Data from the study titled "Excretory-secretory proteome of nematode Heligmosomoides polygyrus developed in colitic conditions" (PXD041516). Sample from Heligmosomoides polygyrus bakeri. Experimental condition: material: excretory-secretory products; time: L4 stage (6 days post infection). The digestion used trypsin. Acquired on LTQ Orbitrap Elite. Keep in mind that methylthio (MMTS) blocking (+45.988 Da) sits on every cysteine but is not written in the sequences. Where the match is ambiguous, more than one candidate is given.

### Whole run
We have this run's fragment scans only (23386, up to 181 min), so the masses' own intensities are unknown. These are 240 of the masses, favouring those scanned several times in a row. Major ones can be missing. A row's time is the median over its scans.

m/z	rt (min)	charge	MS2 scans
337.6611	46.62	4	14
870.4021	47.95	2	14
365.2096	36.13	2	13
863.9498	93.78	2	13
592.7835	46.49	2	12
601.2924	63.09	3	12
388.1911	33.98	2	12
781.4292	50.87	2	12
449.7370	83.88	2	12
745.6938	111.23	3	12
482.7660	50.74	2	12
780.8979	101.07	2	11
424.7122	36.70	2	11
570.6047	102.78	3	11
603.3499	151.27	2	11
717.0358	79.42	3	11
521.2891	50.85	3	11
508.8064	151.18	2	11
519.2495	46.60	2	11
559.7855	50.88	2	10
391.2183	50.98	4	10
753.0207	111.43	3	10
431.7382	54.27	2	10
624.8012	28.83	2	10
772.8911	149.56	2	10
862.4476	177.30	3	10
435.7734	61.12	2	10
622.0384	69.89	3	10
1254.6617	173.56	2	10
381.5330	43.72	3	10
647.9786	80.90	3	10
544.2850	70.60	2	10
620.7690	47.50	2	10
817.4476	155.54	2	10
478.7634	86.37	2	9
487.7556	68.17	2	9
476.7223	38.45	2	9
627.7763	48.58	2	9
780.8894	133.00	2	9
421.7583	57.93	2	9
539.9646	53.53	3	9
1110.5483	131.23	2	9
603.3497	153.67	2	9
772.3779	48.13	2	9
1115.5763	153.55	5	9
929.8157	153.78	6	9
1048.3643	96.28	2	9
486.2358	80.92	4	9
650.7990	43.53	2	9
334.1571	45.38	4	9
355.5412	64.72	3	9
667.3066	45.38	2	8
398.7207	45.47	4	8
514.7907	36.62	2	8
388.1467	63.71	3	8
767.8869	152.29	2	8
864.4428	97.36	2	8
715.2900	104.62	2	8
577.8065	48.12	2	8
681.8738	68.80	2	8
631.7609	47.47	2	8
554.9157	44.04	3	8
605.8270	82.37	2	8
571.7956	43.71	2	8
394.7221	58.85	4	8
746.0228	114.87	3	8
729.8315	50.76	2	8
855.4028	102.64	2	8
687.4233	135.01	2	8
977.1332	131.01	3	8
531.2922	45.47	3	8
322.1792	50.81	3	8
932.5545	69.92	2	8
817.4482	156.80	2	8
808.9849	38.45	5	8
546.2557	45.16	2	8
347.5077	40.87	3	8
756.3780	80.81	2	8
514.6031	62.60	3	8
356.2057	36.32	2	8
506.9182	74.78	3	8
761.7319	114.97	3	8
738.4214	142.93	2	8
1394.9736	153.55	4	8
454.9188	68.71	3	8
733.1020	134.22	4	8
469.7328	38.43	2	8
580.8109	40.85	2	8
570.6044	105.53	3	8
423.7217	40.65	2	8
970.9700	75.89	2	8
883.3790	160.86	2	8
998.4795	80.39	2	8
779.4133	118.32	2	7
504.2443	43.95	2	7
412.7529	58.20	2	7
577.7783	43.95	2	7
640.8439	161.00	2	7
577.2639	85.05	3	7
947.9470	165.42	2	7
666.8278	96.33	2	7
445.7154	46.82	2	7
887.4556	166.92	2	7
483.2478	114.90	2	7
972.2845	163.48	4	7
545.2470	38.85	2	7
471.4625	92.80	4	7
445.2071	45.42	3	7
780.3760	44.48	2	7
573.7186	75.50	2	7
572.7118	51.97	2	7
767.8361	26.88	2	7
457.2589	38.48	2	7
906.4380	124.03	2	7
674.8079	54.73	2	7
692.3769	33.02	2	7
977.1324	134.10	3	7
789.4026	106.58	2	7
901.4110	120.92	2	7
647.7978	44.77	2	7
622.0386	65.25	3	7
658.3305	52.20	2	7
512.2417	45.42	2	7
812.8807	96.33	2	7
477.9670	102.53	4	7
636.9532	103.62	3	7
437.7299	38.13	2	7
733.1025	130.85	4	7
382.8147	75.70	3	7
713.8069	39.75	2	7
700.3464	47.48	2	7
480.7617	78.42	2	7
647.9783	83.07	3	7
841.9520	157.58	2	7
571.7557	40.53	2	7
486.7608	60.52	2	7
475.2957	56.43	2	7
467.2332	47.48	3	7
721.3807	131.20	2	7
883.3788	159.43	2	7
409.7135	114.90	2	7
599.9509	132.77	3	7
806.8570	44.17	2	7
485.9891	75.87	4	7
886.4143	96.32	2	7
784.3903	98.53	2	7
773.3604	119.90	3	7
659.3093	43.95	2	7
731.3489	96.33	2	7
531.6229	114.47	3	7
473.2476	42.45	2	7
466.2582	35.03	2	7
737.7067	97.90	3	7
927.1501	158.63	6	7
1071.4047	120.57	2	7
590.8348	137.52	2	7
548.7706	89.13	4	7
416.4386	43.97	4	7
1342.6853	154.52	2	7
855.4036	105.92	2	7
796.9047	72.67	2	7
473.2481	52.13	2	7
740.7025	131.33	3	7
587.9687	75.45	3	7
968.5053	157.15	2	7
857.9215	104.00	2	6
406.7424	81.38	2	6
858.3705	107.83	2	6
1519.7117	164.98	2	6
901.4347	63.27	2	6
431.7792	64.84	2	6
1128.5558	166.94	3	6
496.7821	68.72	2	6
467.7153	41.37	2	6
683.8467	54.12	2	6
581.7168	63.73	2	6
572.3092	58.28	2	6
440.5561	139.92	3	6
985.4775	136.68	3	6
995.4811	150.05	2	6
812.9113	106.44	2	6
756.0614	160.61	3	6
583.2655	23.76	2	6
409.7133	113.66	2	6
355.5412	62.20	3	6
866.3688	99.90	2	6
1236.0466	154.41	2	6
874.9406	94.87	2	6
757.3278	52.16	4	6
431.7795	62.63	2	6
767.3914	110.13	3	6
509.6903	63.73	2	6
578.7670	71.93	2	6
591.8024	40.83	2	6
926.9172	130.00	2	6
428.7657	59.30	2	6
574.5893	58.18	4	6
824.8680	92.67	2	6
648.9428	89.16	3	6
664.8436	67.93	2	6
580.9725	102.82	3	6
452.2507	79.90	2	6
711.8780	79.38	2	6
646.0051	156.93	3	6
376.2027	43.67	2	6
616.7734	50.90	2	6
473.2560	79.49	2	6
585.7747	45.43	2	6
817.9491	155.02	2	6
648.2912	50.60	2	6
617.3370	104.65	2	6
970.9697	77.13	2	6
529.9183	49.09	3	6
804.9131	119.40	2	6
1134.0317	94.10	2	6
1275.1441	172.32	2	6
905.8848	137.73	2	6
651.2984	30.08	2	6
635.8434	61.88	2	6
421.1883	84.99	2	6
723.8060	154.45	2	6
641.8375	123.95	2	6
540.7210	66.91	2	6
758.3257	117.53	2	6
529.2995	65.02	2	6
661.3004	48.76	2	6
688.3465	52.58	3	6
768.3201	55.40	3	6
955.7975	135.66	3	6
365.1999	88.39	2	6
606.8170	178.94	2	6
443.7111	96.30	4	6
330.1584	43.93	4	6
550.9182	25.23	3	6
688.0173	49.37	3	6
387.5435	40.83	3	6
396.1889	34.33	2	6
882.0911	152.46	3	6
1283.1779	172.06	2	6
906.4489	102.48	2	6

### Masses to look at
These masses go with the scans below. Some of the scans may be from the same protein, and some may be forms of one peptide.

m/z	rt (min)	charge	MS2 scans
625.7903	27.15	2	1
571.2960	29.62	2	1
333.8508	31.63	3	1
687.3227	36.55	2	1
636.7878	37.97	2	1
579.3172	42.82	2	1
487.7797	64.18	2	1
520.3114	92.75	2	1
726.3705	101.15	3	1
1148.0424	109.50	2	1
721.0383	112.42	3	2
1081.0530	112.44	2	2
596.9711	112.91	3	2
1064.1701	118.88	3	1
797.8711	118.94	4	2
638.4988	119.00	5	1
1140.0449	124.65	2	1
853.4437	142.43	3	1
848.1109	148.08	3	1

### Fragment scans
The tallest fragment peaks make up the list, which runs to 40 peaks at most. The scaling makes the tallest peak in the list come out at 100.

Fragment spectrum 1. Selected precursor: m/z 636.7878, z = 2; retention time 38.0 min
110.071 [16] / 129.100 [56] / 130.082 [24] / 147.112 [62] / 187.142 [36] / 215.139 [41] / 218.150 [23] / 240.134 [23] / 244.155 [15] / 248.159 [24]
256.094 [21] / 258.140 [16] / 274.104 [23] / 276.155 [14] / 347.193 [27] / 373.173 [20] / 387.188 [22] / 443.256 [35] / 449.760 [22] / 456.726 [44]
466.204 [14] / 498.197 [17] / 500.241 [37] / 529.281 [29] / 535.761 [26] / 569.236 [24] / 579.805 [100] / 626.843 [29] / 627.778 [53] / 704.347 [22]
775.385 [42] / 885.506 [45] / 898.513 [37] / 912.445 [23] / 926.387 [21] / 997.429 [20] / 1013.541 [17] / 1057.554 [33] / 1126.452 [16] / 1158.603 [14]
Proposed sequence: DSASHALEDAEK (confidence 0.99)
Source protein: Late embryogenesis abundant protein (HPBE_LOCUS12191, A0A3P8D4H1)
Fragment annotation: imm. H 110.071, y1 147.112, b3-H2O 256.094, b3 274.104, y2 276.155, y3 347.193, y8 2+ 456.726, b5 498.197, y9 2+ 500.241, y10 2+ 535.761, b6 569.236, y6 704.347, y7 775.385, y8 912.445, b9 926.387, b10 997.429

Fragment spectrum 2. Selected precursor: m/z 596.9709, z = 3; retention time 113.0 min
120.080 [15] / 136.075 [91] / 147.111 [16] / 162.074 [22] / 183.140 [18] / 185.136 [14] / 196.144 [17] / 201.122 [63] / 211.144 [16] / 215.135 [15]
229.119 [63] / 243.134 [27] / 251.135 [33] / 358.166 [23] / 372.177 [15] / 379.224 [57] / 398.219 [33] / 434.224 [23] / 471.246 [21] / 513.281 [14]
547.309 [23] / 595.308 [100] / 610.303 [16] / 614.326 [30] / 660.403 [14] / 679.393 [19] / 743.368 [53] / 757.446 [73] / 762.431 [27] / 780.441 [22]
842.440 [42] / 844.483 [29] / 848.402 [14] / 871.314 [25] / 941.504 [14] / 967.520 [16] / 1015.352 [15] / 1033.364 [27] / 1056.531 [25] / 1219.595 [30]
Proposed sequence: VEELVYDVVETASHAK (confidence 0.99)
Source protein: Late embryogenesis abundant protein (HPBE_LOCUS12191, A0A3P8D4H1)
Fragment annotation: imm. Y 136.075, y1 147.111, a2 201.122, b2 229.119, int. EL 243.134, b3 358.166, int. EEL 372.177, b4 471.246, y5 513.281, y11 2+ 610.303, y6 614.326, y7 743.368, y8 842.440, b7 848.402, y9 941.504, y10 1056.531, y11 1219.595

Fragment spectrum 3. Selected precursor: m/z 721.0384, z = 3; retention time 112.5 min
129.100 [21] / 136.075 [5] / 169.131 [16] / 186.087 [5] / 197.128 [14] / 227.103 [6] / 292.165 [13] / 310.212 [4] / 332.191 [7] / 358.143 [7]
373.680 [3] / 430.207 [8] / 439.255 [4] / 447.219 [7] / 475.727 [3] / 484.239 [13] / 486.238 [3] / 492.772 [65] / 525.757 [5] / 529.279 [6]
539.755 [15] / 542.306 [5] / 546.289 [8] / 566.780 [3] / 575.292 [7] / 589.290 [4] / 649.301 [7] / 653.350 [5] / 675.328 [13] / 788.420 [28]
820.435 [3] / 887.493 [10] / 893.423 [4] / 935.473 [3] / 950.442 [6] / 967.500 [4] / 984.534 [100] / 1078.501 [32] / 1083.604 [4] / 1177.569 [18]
Proposed sequence: YKPEMPFGQVPVLEVDGQK (confidence 0.75) / something else (confidence 0.25)
Fragment annotation: imm. Y 136.075, int. GQ 186.087, int. VP 197.128, int. PE 227.103, b2 292.165, int. PVL 310.212, y3 332.191, int. PEM 358.143, b6 2+ 373.680, int. PFGQ 430.207, int. PVLE 439.255, y4 447.219, b8 2+ 475.727, int. KPEM 486.238, y9 2+ 492.772, int. PFGQV 529.279, b9 2+ 539.755, y10 2+ 542.306, y5 546.289, b10 2+ 589.290, b5 649.301, int. PVLEVD 653.350, y6 675.328, y7 788.420, b7 893.423, y17 2+ 935.473, b8 950.442, y9-NH3 967.500, y9 984.534, b9 1078.501, y10 1083.604, b10 1177.569

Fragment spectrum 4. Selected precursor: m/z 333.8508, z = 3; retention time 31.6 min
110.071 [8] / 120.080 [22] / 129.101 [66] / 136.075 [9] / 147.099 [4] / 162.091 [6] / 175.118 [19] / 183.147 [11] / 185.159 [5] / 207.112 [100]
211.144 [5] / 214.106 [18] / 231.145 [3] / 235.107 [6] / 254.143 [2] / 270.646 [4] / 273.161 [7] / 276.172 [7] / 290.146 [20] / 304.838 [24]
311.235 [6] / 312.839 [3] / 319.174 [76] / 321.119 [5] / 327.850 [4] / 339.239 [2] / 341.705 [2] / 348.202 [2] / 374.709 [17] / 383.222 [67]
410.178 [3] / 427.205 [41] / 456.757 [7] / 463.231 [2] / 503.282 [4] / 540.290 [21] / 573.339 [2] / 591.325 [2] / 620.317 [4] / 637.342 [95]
Proposed sequence: SFKPLHDR (confidence 0.99)
Source protein: 10 kDa heat shock protein, mitochondrial (HPBE_LOCUS7352, A0A183FJW3)
Fragment annotation: imm. H 110.071, imm. F 120.080, y1 175.118, a2 207.112, int. PL 211.144, y3 2+ 214.106, b2 235.107, y4 2+ 270.646, int. FK 276.172, y2 290.146, y7 3+ 304.838, y5 2+ 319.174, precursor-H2O 3+ 327.850, int. KPL 339.239, int. PLH 348.202, y6-NH3 2+ 374.709, y6 2+ 383.222, y3-NH3 410.178, y3 427.205, y7 2+ 456.757, int. PLHD 463.231, y4 540.290, b5 573.339, y5-NH3 620.317, y5 637.342

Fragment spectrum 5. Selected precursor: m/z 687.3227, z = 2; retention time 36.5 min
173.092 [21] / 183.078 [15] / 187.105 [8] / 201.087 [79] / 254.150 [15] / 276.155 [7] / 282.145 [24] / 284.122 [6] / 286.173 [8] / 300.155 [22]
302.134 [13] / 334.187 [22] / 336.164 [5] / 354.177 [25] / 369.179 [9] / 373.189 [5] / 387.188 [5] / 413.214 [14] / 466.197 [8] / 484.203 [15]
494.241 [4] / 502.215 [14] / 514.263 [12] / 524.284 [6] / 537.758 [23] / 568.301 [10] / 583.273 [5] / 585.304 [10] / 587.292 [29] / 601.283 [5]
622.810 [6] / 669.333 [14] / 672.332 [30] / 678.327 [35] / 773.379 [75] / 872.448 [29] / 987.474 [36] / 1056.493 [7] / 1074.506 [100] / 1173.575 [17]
Proposed sequence: EAVSDVTSATHEK (confidence 0.90)
Source protein: Late embryogenesis abundant protein (HPBE_LOCUS12191, A0A3P8D4H1)
Fragment annotation: a2 173.092, b2-H2O 183.078, b2 201.087, y2 276.155, b3-H2O 282.145, int. VSD-H2O 284.122, b3 300.155, int. VSD 302.134, b4-H2O 369.179, b4 387.188, y3 413.214, b5-H2O 484.203, y9 2+ 494.241, b5 502.215, y4 514.263, y10 2+ 537.758, b6-H2O 583.273, y5 585.304, y11 2+ 587.292, b6 601.283, y12 2+ 622.810, y6 672.332, precursor-H2O 2+ 678.327, y7 773.379, y8 872.448, y9 987.474, y10-H2O 1056.493, y10 1074.506, y11 1173.575

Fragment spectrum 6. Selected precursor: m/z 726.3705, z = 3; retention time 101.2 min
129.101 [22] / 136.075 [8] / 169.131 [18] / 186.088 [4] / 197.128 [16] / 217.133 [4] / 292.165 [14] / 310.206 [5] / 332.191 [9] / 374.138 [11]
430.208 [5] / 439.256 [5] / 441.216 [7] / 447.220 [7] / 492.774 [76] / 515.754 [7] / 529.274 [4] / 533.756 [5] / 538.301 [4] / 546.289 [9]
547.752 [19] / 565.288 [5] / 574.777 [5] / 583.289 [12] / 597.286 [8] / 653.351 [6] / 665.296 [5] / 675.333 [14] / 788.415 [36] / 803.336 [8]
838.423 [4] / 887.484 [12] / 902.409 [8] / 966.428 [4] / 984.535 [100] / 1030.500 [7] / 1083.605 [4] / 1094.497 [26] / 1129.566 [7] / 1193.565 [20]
Proposed sequence: YKPEM[Oxidation]PFGQVPVLEVDGQK (confidence 0.55) / YKP[Oxidation]EMPFGQVPVLEVDGQK (confidence 0.15) / something else (confidence 0.30)
Fragment annotation, assuming the first: y1-H2O 129.101, imm. Y 136.075, int. GQ 186.088, int. VP 197.128, b2 292.165, y3 332.191, int. PEM[Oxidation] 374.138, int. PFGQ 430.208, int. PVLE 439.256, y4 447.220, y9 2+ 492.774, int. PFGQV 529.274, y5 546.289, b9 2+ 547.752, b10 2+ 597.286, int. PVLEVD 653.351, b5 665.296, y6 675.333, y7 788.415, y8 887.484, y9 984.535, b9-CH4SO 1030.500, y10 1083.605, b9 1094.497, b10-CH4SO 1129.566, b10 1193.565

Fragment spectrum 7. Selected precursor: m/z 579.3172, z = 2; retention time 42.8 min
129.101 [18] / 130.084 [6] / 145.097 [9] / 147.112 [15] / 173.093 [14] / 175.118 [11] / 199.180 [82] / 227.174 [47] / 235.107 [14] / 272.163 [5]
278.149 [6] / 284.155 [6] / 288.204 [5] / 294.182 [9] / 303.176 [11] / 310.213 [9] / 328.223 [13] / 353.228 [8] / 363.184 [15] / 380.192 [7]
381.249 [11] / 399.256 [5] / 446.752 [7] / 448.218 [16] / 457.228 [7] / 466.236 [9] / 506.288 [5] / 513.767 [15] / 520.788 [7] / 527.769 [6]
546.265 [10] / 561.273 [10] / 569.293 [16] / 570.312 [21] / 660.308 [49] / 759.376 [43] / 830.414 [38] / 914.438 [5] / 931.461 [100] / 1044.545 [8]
Proposed sequence: LLTAVNNEQR (confidence 0.99)
Source protein: PUM-HD domain-containing protein (HPBE_LOCUS25471, A0A183GS02)
Fragment annotation: int. TA-CO 145.097, int. TA 173.093, y1 175.118, a2 199.180, b2 227.174, int. TAV 272.163, y2 303.176, b3-H2O 310.213, b3 328.223, y6 2+ 380.192, b4-H2O 381.249, y8-H2O 2+ 457.228, y8 2+ 466.236, y9-H2O 2+ 513.767, y4 546.265, precursor-H2O 2+ 570.312, y5 660.308, y6 759.376, y7 830.414, y8-NH3 914.438, y8 931.461, y9 1044.545

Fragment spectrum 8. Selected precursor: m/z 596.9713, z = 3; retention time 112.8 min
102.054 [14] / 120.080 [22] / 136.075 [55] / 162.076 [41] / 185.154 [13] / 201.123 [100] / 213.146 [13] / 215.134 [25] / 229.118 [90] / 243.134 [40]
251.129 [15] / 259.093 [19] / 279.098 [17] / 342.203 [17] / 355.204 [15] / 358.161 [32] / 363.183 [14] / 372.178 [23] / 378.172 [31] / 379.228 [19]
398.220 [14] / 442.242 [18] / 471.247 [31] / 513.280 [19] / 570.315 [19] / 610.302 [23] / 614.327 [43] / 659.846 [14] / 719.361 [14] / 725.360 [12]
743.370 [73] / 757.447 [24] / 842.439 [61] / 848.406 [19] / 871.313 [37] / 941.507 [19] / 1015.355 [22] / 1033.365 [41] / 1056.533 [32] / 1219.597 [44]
The same precursor as scan 2 and at about the same time. Recurring here: that scan's y5, y6, y7, y8, y9, y10, y11 and y11 2+.
Proposed sequence: VEELVYDVVETASHAK (confidence 0.99)
Source protein: Late embryogenesis abundant protein (HPBE_LOCUS12191, A0A3P8D4H1)
Fragment annotation: imm. E 102.054, imm. Y 136.075, a2 201.123, b2 229.118, int. EL 243.134, int. EE 259.093, int. YD 279.098, int. ELV 342.203, b3 358.161, y7-H2O 2+ 363.183, int. EEL 372.178, y4 442.242, b4 471.247, y5 513.280, b5 570.315, y11 2+ 610.302, y6 614.327, y7-H2O 725.360, y7 743.370, y8 842.439, b7 848.406, y9 941.507, y10 1056.533, y11 1219.597

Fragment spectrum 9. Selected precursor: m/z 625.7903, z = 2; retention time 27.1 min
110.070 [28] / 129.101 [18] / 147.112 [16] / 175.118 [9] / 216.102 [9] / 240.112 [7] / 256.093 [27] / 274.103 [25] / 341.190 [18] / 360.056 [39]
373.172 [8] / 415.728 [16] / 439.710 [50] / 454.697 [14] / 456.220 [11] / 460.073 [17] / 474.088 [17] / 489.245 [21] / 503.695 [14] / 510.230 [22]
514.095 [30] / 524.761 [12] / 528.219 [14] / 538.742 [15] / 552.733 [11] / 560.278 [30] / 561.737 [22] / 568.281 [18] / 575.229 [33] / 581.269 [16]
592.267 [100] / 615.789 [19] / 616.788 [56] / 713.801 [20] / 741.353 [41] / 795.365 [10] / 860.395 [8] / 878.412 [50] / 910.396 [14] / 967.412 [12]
Proposed sequence: DSAVHAVDDGHK (confidence 0.99)
Source protein: Late embryogenesis abundant protein (HPBE_LOCUS12191, A0A3P8D4H1)
Fragment annotation: imm. H 110.070, y1-H2O 129.101, y1 147.112, b3-H2O 256.093, b3 274.103, y3 341.190, b4 373.172, y8 2+ 439.710, y4 456.220, y9 2+ 489.245, b5 510.230, y10 2+ 524.761, b11 2+ 552.733, y11 2+ 568.281, b6 581.269, precursor-H2O 2+ 616.788, y7 741.353, b8 795.365, y8-H2O 860.395, y8 878.412, b9 910.396, b10 967.412

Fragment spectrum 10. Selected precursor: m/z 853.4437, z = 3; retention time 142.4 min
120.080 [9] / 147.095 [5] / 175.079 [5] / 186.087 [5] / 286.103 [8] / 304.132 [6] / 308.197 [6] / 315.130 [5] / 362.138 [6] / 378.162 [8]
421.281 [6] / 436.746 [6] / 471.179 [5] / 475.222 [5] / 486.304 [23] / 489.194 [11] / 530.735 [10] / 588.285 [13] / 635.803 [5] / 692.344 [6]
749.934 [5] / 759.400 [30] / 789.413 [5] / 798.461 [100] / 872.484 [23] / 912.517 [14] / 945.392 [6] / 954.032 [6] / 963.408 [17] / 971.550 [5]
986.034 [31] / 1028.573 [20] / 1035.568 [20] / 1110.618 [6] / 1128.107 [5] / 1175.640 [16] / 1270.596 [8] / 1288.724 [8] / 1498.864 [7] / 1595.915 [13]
Proposed sequence: SSEGQVM[Oxidation]DLPPILFGVLGTDPNKK (confidence 0.99)
Source protein: M20_dimer domain-containing protein (HPBE_LOCUS12163, A0A183FV65)
Fragment annotation: imm. F 120.080, int. GQ 186.087, b3-H2O 286.103, int. LPP 308.197, int. EGQ 315.130, int. VM[Oxidation]D 362.138, int. LPPI 421.281, y8 2+ 436.746, b5-H2O 471.179, int. VM[Oxidation]DL 475.222, y4 486.304, b5 489.194, y14 2+ 749.934, y7 759.400, y15 2+ 798.461, y8 872.484, y17 2+ 912.517, b9-H2O 945.392, y18-CH4SO 2+ 954.032, b9 963.408, y9 971.550, y18 2+ 986.034, y10 1028.573, y19 2+ 1035.568, y21 2+ 1128.107, y11 1175.640, b12 1270.596, y12 1288.724, y14 1498.864, y15 1595.915

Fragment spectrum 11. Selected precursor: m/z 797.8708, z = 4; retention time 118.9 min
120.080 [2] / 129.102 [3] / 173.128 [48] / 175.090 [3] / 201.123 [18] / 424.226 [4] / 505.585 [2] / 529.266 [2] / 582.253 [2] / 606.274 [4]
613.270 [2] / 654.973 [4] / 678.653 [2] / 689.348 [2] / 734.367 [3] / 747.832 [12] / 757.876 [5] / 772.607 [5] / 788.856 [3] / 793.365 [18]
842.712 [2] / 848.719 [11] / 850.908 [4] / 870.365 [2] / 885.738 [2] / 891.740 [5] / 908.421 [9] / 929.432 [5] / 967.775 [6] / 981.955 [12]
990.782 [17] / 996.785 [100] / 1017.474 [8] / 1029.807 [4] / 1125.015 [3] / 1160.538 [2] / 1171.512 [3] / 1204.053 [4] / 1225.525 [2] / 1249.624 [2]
Proposed sequence: TVSDLEHSASQAFDDAHQTATELKDEASGK (confidence 0.99)
Source protein: Late embryogenesis abundant protein (HPBE_LOCUS12191, A0A3P8D4H1)
Fragment annotation: imm. F 120.080, y1-H2O 129.102, a2 173.128, b2 201.123, y8 2+ 424.226, y14 3+ 505.585, y15 3+ 529.266, y6 606.274, y18 3+ 654.973, y19 3+ 678.653, y13 2+ 689.348, y7 734.367, y14 2+ 757.876, y29 4+ 772.607, precursor-H2O 4+ 793.365, y24 3+ 848.719, y16 2+ 850.908, y25 3+ 891.740, y17 2+ 908.421, y26 3+ 929.432, y27 3+ 967.775, y18 2+ 981.955, y28 3+ 996.785, y19 2+ 1017.474, y29 3+ 1029.807, y21 2+ 1125.015, y22 2+ 1160.538, b22 2+ 1171.512, y23 2+ 1204.053, y12 1249.624

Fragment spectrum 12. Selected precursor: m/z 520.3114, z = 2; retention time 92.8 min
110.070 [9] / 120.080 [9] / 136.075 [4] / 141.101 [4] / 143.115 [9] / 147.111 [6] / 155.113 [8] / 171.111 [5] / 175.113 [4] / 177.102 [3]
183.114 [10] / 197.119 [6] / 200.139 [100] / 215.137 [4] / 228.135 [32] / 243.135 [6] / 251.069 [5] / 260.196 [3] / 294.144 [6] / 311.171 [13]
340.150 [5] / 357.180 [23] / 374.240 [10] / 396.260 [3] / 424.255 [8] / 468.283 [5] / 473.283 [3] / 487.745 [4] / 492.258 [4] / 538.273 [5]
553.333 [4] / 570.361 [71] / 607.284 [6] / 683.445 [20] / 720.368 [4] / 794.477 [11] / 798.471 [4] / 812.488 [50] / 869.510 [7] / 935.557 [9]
Proposed sequence: NIEIPVNLK (confidence 0.99)
Source protein: M20_dimer domain-containing protein (HPBE_LOCUS12163, A0A183FV65)
Fragment annotation: y1 147.111, a2 200.139, int. IE-CO 215.137, b2 228.135, int. IE 243.135, y2 260.196, int. PVN 311.171, b3-NH3 340.150, b3 357.180, y3 374.240, int. IPVN 424.255, y5-NH3 553.333, y5 570.361, y6 683.445, y7-H2O 794.477, y7 812.488

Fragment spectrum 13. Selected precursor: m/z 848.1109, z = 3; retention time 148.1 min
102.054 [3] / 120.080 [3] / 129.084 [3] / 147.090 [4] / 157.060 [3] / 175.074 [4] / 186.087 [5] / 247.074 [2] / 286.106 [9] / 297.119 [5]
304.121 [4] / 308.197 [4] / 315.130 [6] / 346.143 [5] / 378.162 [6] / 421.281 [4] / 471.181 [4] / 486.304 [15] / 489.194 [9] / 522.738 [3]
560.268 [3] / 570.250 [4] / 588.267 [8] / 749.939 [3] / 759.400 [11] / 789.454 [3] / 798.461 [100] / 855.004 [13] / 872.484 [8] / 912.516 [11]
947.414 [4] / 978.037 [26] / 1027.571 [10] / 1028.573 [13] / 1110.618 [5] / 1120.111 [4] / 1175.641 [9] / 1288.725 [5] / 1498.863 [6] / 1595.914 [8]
Compared with scan 10, the neutral mass is about 16.00 Da lighter. Recurring here: that scan's y10, y11, y12, y14, y14 2+, y15, y15 2+ and y17 2+. Moved by the same mass, divided by the ion's charge: that scan's b9 to 947.414, y18 2+ to 978.037, y19 2+ to 1027.571, y21 2+ to 1120.111.
Proposed sequence: SSEGQVMDLPPILFGVLGTDPNKK (confidence 0.99)
Source protein: M20_dimer domain-containing protein (HPBE_LOCUS12163, A0A183FV65)
Fragment annotation: imm. E 102.054, imm. F 120.080, b2-H2O 157.060, int. GQ 186.087, int. MD 247.074, b3-H2O 286.106, int. EGQ-H2O 297.119, int. LPP 308.197, int. EGQ 315.130, int. VMD 346.143, int. LPPI 421.281, b5-H2O 471.181, y4 486.304, b5 489.194, a6 560.268, b6-H2O 570.250, b6 588.267, y14 2+ 749.939, y7 759.400, y15-H2O 2+ 789.454, y15 2+ 798.461, y16 2+ 855.004, y8 872.484, y17 2+ 912.516, b9 947.414, y18 2+ 978.037, y19 2+ 1027.571, y10 1028.573, y21 2+ 1120.111, y11 1175.641, y12 1288.725, y14 1498.863, y15 1595.914

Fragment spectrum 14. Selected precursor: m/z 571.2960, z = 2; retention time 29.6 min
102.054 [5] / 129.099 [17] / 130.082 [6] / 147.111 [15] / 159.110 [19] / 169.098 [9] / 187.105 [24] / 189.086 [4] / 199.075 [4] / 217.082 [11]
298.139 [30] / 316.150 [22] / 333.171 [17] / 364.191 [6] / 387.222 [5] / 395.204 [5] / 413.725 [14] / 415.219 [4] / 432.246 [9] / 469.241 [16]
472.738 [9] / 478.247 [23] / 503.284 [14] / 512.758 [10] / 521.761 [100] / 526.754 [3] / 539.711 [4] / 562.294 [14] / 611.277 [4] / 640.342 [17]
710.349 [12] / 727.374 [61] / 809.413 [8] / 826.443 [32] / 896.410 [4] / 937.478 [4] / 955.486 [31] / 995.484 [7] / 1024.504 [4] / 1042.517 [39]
Proposed sequence: VSEVSHAVGEK (confidence 0.99)
Source protein: Late embryogenesis abundant protein (HPBE_LOCUS12191, A0A3P8D4H1)
Fragment annotation: imm. E 102.054, y1 147.111, a2 159.110, b2-H2O 169.098, b2 187.105, int. SE-CO 189.086, int. SE 217.082, b3-H2O 298.139, b3 316.150, y7 2+ 364.191, a4 387.222, int. VSHA 395.204, y8 2+ 413.725, b4 415.219, y4 432.246, y9-H2O 2+ 469.241, y9 2+ 478.247, y5 503.284, y10-H2O 2+ 512.758, y10 2+ 521.761, precursor-H2O 2+ 562.294, y6 640.342, b7 710.349, y7 727.374, b8 809.413, y8 826.443, y9-H2O 937.478, y9 955.486, b10 995.484, y10-H2O 1024.504, y10 1042.517

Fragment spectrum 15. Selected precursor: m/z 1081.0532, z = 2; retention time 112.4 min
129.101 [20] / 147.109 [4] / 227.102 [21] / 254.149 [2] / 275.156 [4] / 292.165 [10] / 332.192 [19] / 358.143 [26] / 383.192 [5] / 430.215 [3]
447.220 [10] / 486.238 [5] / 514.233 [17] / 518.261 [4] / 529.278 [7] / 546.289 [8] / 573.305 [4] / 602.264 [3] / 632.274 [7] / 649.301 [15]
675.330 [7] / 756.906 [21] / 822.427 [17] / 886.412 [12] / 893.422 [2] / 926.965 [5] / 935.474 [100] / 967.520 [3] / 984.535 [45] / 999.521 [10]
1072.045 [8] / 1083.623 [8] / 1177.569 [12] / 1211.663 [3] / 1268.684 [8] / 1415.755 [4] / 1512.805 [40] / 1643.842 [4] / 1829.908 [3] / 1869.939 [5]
Proposed sequence: YKPEMPFGQVPVLEVDGQK (confidence 0.75) / something else (confidence 0.25)
Fragment annotation: y1-H2O 129.101, int. PE 227.102, b2 292.165, y3 332.192, int. PEM 358.143, y4 447.220, int. KPEM 486.238, b4 518.261, int. PFGQV 529.278, y5 546.289, int. PEMPF 602.264, b5-NH3 632.274, b5 649.301, y6 675.330, y14 2+ 756.906, y15 2+ 822.427, b7 893.422, y17-NH3 2+ 926.965, y17 2+ 935.474, y9 984.535, y18 2+ 999.521, precursor-H2O 2+ 1072.045, b10 1177.569, y11 1211.663, y12 1268.684, y13 1415.755, y14 1512.805, y15 1643.842, b16 1829.908, y17 1869.939

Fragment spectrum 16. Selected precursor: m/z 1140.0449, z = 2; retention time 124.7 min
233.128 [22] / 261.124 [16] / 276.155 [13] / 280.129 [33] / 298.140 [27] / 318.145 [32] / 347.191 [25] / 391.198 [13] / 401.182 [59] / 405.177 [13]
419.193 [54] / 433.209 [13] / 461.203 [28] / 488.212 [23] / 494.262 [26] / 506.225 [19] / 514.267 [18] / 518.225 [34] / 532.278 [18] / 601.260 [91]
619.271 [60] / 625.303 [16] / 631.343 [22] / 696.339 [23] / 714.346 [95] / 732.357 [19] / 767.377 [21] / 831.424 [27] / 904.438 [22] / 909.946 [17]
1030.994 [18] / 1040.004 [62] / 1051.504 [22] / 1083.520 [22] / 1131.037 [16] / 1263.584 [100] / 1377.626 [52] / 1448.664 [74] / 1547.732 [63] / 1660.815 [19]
Proposed sequence: [Acetyl]-ASPYGTIVANPDFHAAMFAEK (confidence 0.99)
Source protein: PUM-HD domain-containing protein (HPBE_LOCUS25471, A0A183GS02)
Fragment annotation: int. PY-CO 233.128, int. PY 261.124, y2 276.155, b3-H2O 280.129, b3 298.140, int. PYG 318.145, y3 347.191, int. SPYG 405.177, int. PYGT 419.193, a4 433.209, b4 461.203, y4 494.262, b5 518.225, int. PYGTI 532.278, b6-H2O 601.260, b6 619.271, y5 625.303, int. PYGTIV 631.343, y6 696.339, b7-H2O 714.346, b7 732.357, y7 767.377, b8 831.424, y8 904.438, y17 2+ 909.946, y19-H2O 2+ 1030.994, y19 2+ 1040.004, y9 1051.504, y20 2+ 1083.520, precursor-H2O 2+ 1131.037, y11 1263.584, y12 1377.626, y13 1448.664, y14 1547.732, y15 1660.815

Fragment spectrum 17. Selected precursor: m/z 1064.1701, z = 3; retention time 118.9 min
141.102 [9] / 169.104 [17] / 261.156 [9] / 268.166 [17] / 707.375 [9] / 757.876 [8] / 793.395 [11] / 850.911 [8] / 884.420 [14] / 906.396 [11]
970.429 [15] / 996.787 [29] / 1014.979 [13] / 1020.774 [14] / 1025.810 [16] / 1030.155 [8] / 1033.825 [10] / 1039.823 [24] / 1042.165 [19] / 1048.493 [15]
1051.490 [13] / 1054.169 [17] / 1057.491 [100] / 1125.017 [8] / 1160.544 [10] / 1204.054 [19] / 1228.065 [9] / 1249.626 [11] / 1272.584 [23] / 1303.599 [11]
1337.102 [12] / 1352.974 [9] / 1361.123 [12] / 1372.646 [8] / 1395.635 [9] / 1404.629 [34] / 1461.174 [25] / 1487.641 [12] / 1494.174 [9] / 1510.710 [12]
Proposed sequence: TVSDLEHSASQAFDDAHQTATELKDEASGK isolated at M+2 (confidence 0.90)
Source protein: Late embryogenesis abundant protein (HPBE_LOCUS12191, A0A3P8D4H1)
Fragment annotation: y14 2+ 757.876, y15 2+ 793.395, y16 2+ 850.911, b17 2+ 906.396, b18 2+ 970.429, y28 3+ 996.787, precursor-H2O 3+ 1057.491, y21 2+ 1125.017, y22 2+ 1160.544, y23 2+ 1204.054, b23 2+ 1228.065, y12 1249.626, y24 2+ 1272.584, y25 2+ 1337.102

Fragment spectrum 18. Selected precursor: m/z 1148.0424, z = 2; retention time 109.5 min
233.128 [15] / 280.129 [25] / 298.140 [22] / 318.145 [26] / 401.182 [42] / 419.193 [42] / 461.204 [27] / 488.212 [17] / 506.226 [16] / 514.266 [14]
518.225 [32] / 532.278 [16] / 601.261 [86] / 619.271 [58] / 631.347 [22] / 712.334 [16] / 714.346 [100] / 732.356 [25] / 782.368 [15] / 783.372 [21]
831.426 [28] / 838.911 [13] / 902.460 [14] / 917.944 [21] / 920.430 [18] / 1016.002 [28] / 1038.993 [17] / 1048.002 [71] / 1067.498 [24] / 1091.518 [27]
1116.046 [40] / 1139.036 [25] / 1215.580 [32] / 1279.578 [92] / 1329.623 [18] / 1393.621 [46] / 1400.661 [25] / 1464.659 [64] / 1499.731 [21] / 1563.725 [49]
Relative to scan 16, the neutral mass is about 15.99 Da heavier. The peaks in common include scan 16's b3, b4, b5, b6, b7 and b8. Shifted by that mass: scan 16's y6 to 712.334, y7 to 783.372, y8 to 920.430, y9 to 1067.498, y11 to 1279.578.
Proposed sequence: [Acetyl]-ASPYGTIVANPDFHAAM[Oxidation]FAEK (confidence 0.99)
Source protein: PUM-HD domain-containing protein (HPBE_LOCUS25471, A0A183GS02)
Fragment annotation: b3-H2O 280.129, b3 298.140, int. PYG 318.145, int. PYGT 419.193, b4 461.204, b5 518.225, int. PYGTI 532.278, b6-H2O 601.261, b6 619.271, int. PYGTIV 631.347, y6 712.334, b7-H2O 714.346, b7 732.356, y14 2+ 782.368, y7 783.372, b8 831.426, y15 2+ 838.911, b9 902.460, y17 2+ 917.944, y8 920.430, y19-CH4SO 2+ 1016.002, y19-H2O 2+ 1038.993, y19 2+ 1048.002, y9 1067.498, y20 2+ 1091.518, precursor-CH4SO 2+ 1116.046, precursor-H2O 2+ 1139.036, y11-CH4SO 1215.580, y11 1279.578, y12-CH4SO 1329.623, y12 1393.621, y13-CH4SO 1400.661, y13 1464.659, y14-CH4SO 1499.731, y14 1563.725

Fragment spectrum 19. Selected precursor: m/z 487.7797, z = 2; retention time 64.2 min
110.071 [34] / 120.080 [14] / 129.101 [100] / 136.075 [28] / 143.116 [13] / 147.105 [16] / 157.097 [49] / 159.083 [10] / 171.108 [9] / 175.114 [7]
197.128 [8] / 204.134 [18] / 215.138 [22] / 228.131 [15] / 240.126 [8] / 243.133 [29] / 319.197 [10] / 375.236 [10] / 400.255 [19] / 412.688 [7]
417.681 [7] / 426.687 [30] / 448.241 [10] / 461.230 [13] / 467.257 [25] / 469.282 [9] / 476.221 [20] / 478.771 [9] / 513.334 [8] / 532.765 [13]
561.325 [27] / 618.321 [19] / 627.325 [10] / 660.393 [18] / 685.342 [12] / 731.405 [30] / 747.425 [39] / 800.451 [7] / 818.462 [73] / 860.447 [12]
Proposed sequence: GVASVLETAK (confidence 0.99)
Source protein: Late embryogenesis abundant protein (HPBE_LOCUS12191, A0A3P8D4H1)
Fragment annotation: a2 129.101, b2 157.097, int. LE-CO 215.138, int. LE 243.133, y3 319.197, y4 448.241, precursor-H2O 2+ 478.771, y5 561.325, y6 660.393, y7 747.425, y8-H2O 800.451, y8 818.462

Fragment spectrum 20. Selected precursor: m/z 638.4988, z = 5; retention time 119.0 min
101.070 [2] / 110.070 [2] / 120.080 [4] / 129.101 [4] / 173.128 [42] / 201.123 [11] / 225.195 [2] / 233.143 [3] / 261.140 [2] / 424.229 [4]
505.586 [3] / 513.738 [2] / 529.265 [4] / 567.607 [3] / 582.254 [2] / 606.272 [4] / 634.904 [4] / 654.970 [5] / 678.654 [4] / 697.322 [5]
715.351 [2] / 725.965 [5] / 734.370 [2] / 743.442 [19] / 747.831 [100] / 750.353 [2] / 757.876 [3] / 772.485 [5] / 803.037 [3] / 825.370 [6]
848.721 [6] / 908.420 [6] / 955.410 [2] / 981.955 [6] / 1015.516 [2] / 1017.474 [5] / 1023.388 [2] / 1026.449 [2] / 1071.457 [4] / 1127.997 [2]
The same neutral mass as scan 11, in a different charge state and at about the same time. Recurring here: scan 11's y14 3+, y15 3+, y17 2+, y18 2+, y18 3+, y19 2+, y19 3+ and y24 3+.
Proposed sequence: TVSDLEHSASQAFDDAHQTATELKDEASGK (confidence 0.90)
Source protein: Late embryogenesis abundant protein (HPBE_LOCUS12191, A0A3P8D4H1)
Fragment annotation: imm. Q 101.070, imm. H 110.070, imm. F 120.080, y1-H2O 129.101, a2 173.128, b2 201.123, y8 2+ 424.229, y14 3+ 505.586, y15 3+ 529.265, y16 3+ 567.607, y6 606.272, y18 3+ 654.970, y19 3+ 678.654, y7 734.370, y21 3+ 750.353, y14 2+ 757.876, y23 3+ 803.037, y24 3+ 848.721, y17 2+ 908.420, y18 2+ 981.955, y19 2+ 1017.474

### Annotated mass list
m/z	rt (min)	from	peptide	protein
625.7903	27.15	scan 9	DSAVHAVDDGHK	Late embryogenesis abundant protein (A0A3P8D4H1)
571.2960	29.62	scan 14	VSEVSHAVGEK	Late embryogenesis abundant protein (A0A3P8D4H1)
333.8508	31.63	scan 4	SFKPLHDR	10 kDa heat shock protein, mitochondrial (A0A183FJW3)
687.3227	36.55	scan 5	EAVSDVTSATHEK	Late embryogenesis abundant protein (A0A3P8D4H1)
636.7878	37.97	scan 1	DSASHALEDAEK	Late embryogenesis abundant protein (A0A3P8D4H1)
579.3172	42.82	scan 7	LLTAVNNEQR	PUM-HD domain-containing protein (A0A183GS02)
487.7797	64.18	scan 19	GVASVLETAK	Late embryogenesis abundant protein (A0A3P8D4H1)
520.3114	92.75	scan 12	NIEIPVNLK	M20_dimer domain-containing protein (A0A183FV65)
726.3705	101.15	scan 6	YKPEM[Oxidation]PFGQVPVLEVDGQK (uncertain)	-
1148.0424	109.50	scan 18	[Acetyl]-ASPYGTIVANPDFHAAM[Oxidation]FAEK	PUM-HD domain-containing protein (A0A183GS02)
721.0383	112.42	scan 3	YKPEMPFGQVPVLEVDGQK (uncertain)	-
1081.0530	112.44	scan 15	YKPEMPFGQVPVLEVDGQK (uncertain)	-
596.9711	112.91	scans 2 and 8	VEELVYDVVETASHAK	Late embryogenesis abundant protein (A0A3P8D4H1)
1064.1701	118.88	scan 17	TVSDLEHSASQAFDDAHQTATELKDEASGK isolated at M+2	Late embryogenesis abundant protein (A0A3P8D4H1)
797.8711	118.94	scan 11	TVSDLEHSASQAFDDAHQTATELKDEASGK	Late embryogenesis abundant protein (A0A3P8D4H1)
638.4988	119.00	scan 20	TVSDLEHSASQAFDDAHQTATELKDEASGK	Late embryogenesis abundant protein (A0A3P8D4H1)
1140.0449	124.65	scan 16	[Acetyl]-ASPYGTIVANPDFHAAMFAEK	PUM-HD domain-containing protein (A0A183GS02)
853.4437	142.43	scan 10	SSEGQVM[Oxidation]DLPPILFGVLGTDPNKK	M20_dimer domain-containing protein (A0A183FV65)
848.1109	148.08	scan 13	SSEGQVMDLPPILFGVLGTDPNKK	M20_dimer domain-containing protein (A0A183FV65)

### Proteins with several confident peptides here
- Scans 1, 2, 5, 8, 9, 11, 14, 17, 19 and 20: 7 peptides of Late embryogenesis abundant protein (HPBE_LOCUS12191, A0A3P8D4H1). These scans cover residues 73-83, 294-306, 701-730, 747-758, 789-816 and 934-943 of its 1120 residues.
- Scans 7, 16 and 18: 2 peptides of PUM-HD domain-containing protein (HPBE_LOCUS25471, A0A183GS02). These scans cover residues 2-22 and 38-47 of its 62 residues.
- Scans 10, 12 and 13: 2 peptides of M20_dimer domain-containing protein (HPBE_LOCUS12163, A0A183FV65). These scans cover residues 73-96 and 155-163 of its 476 residues.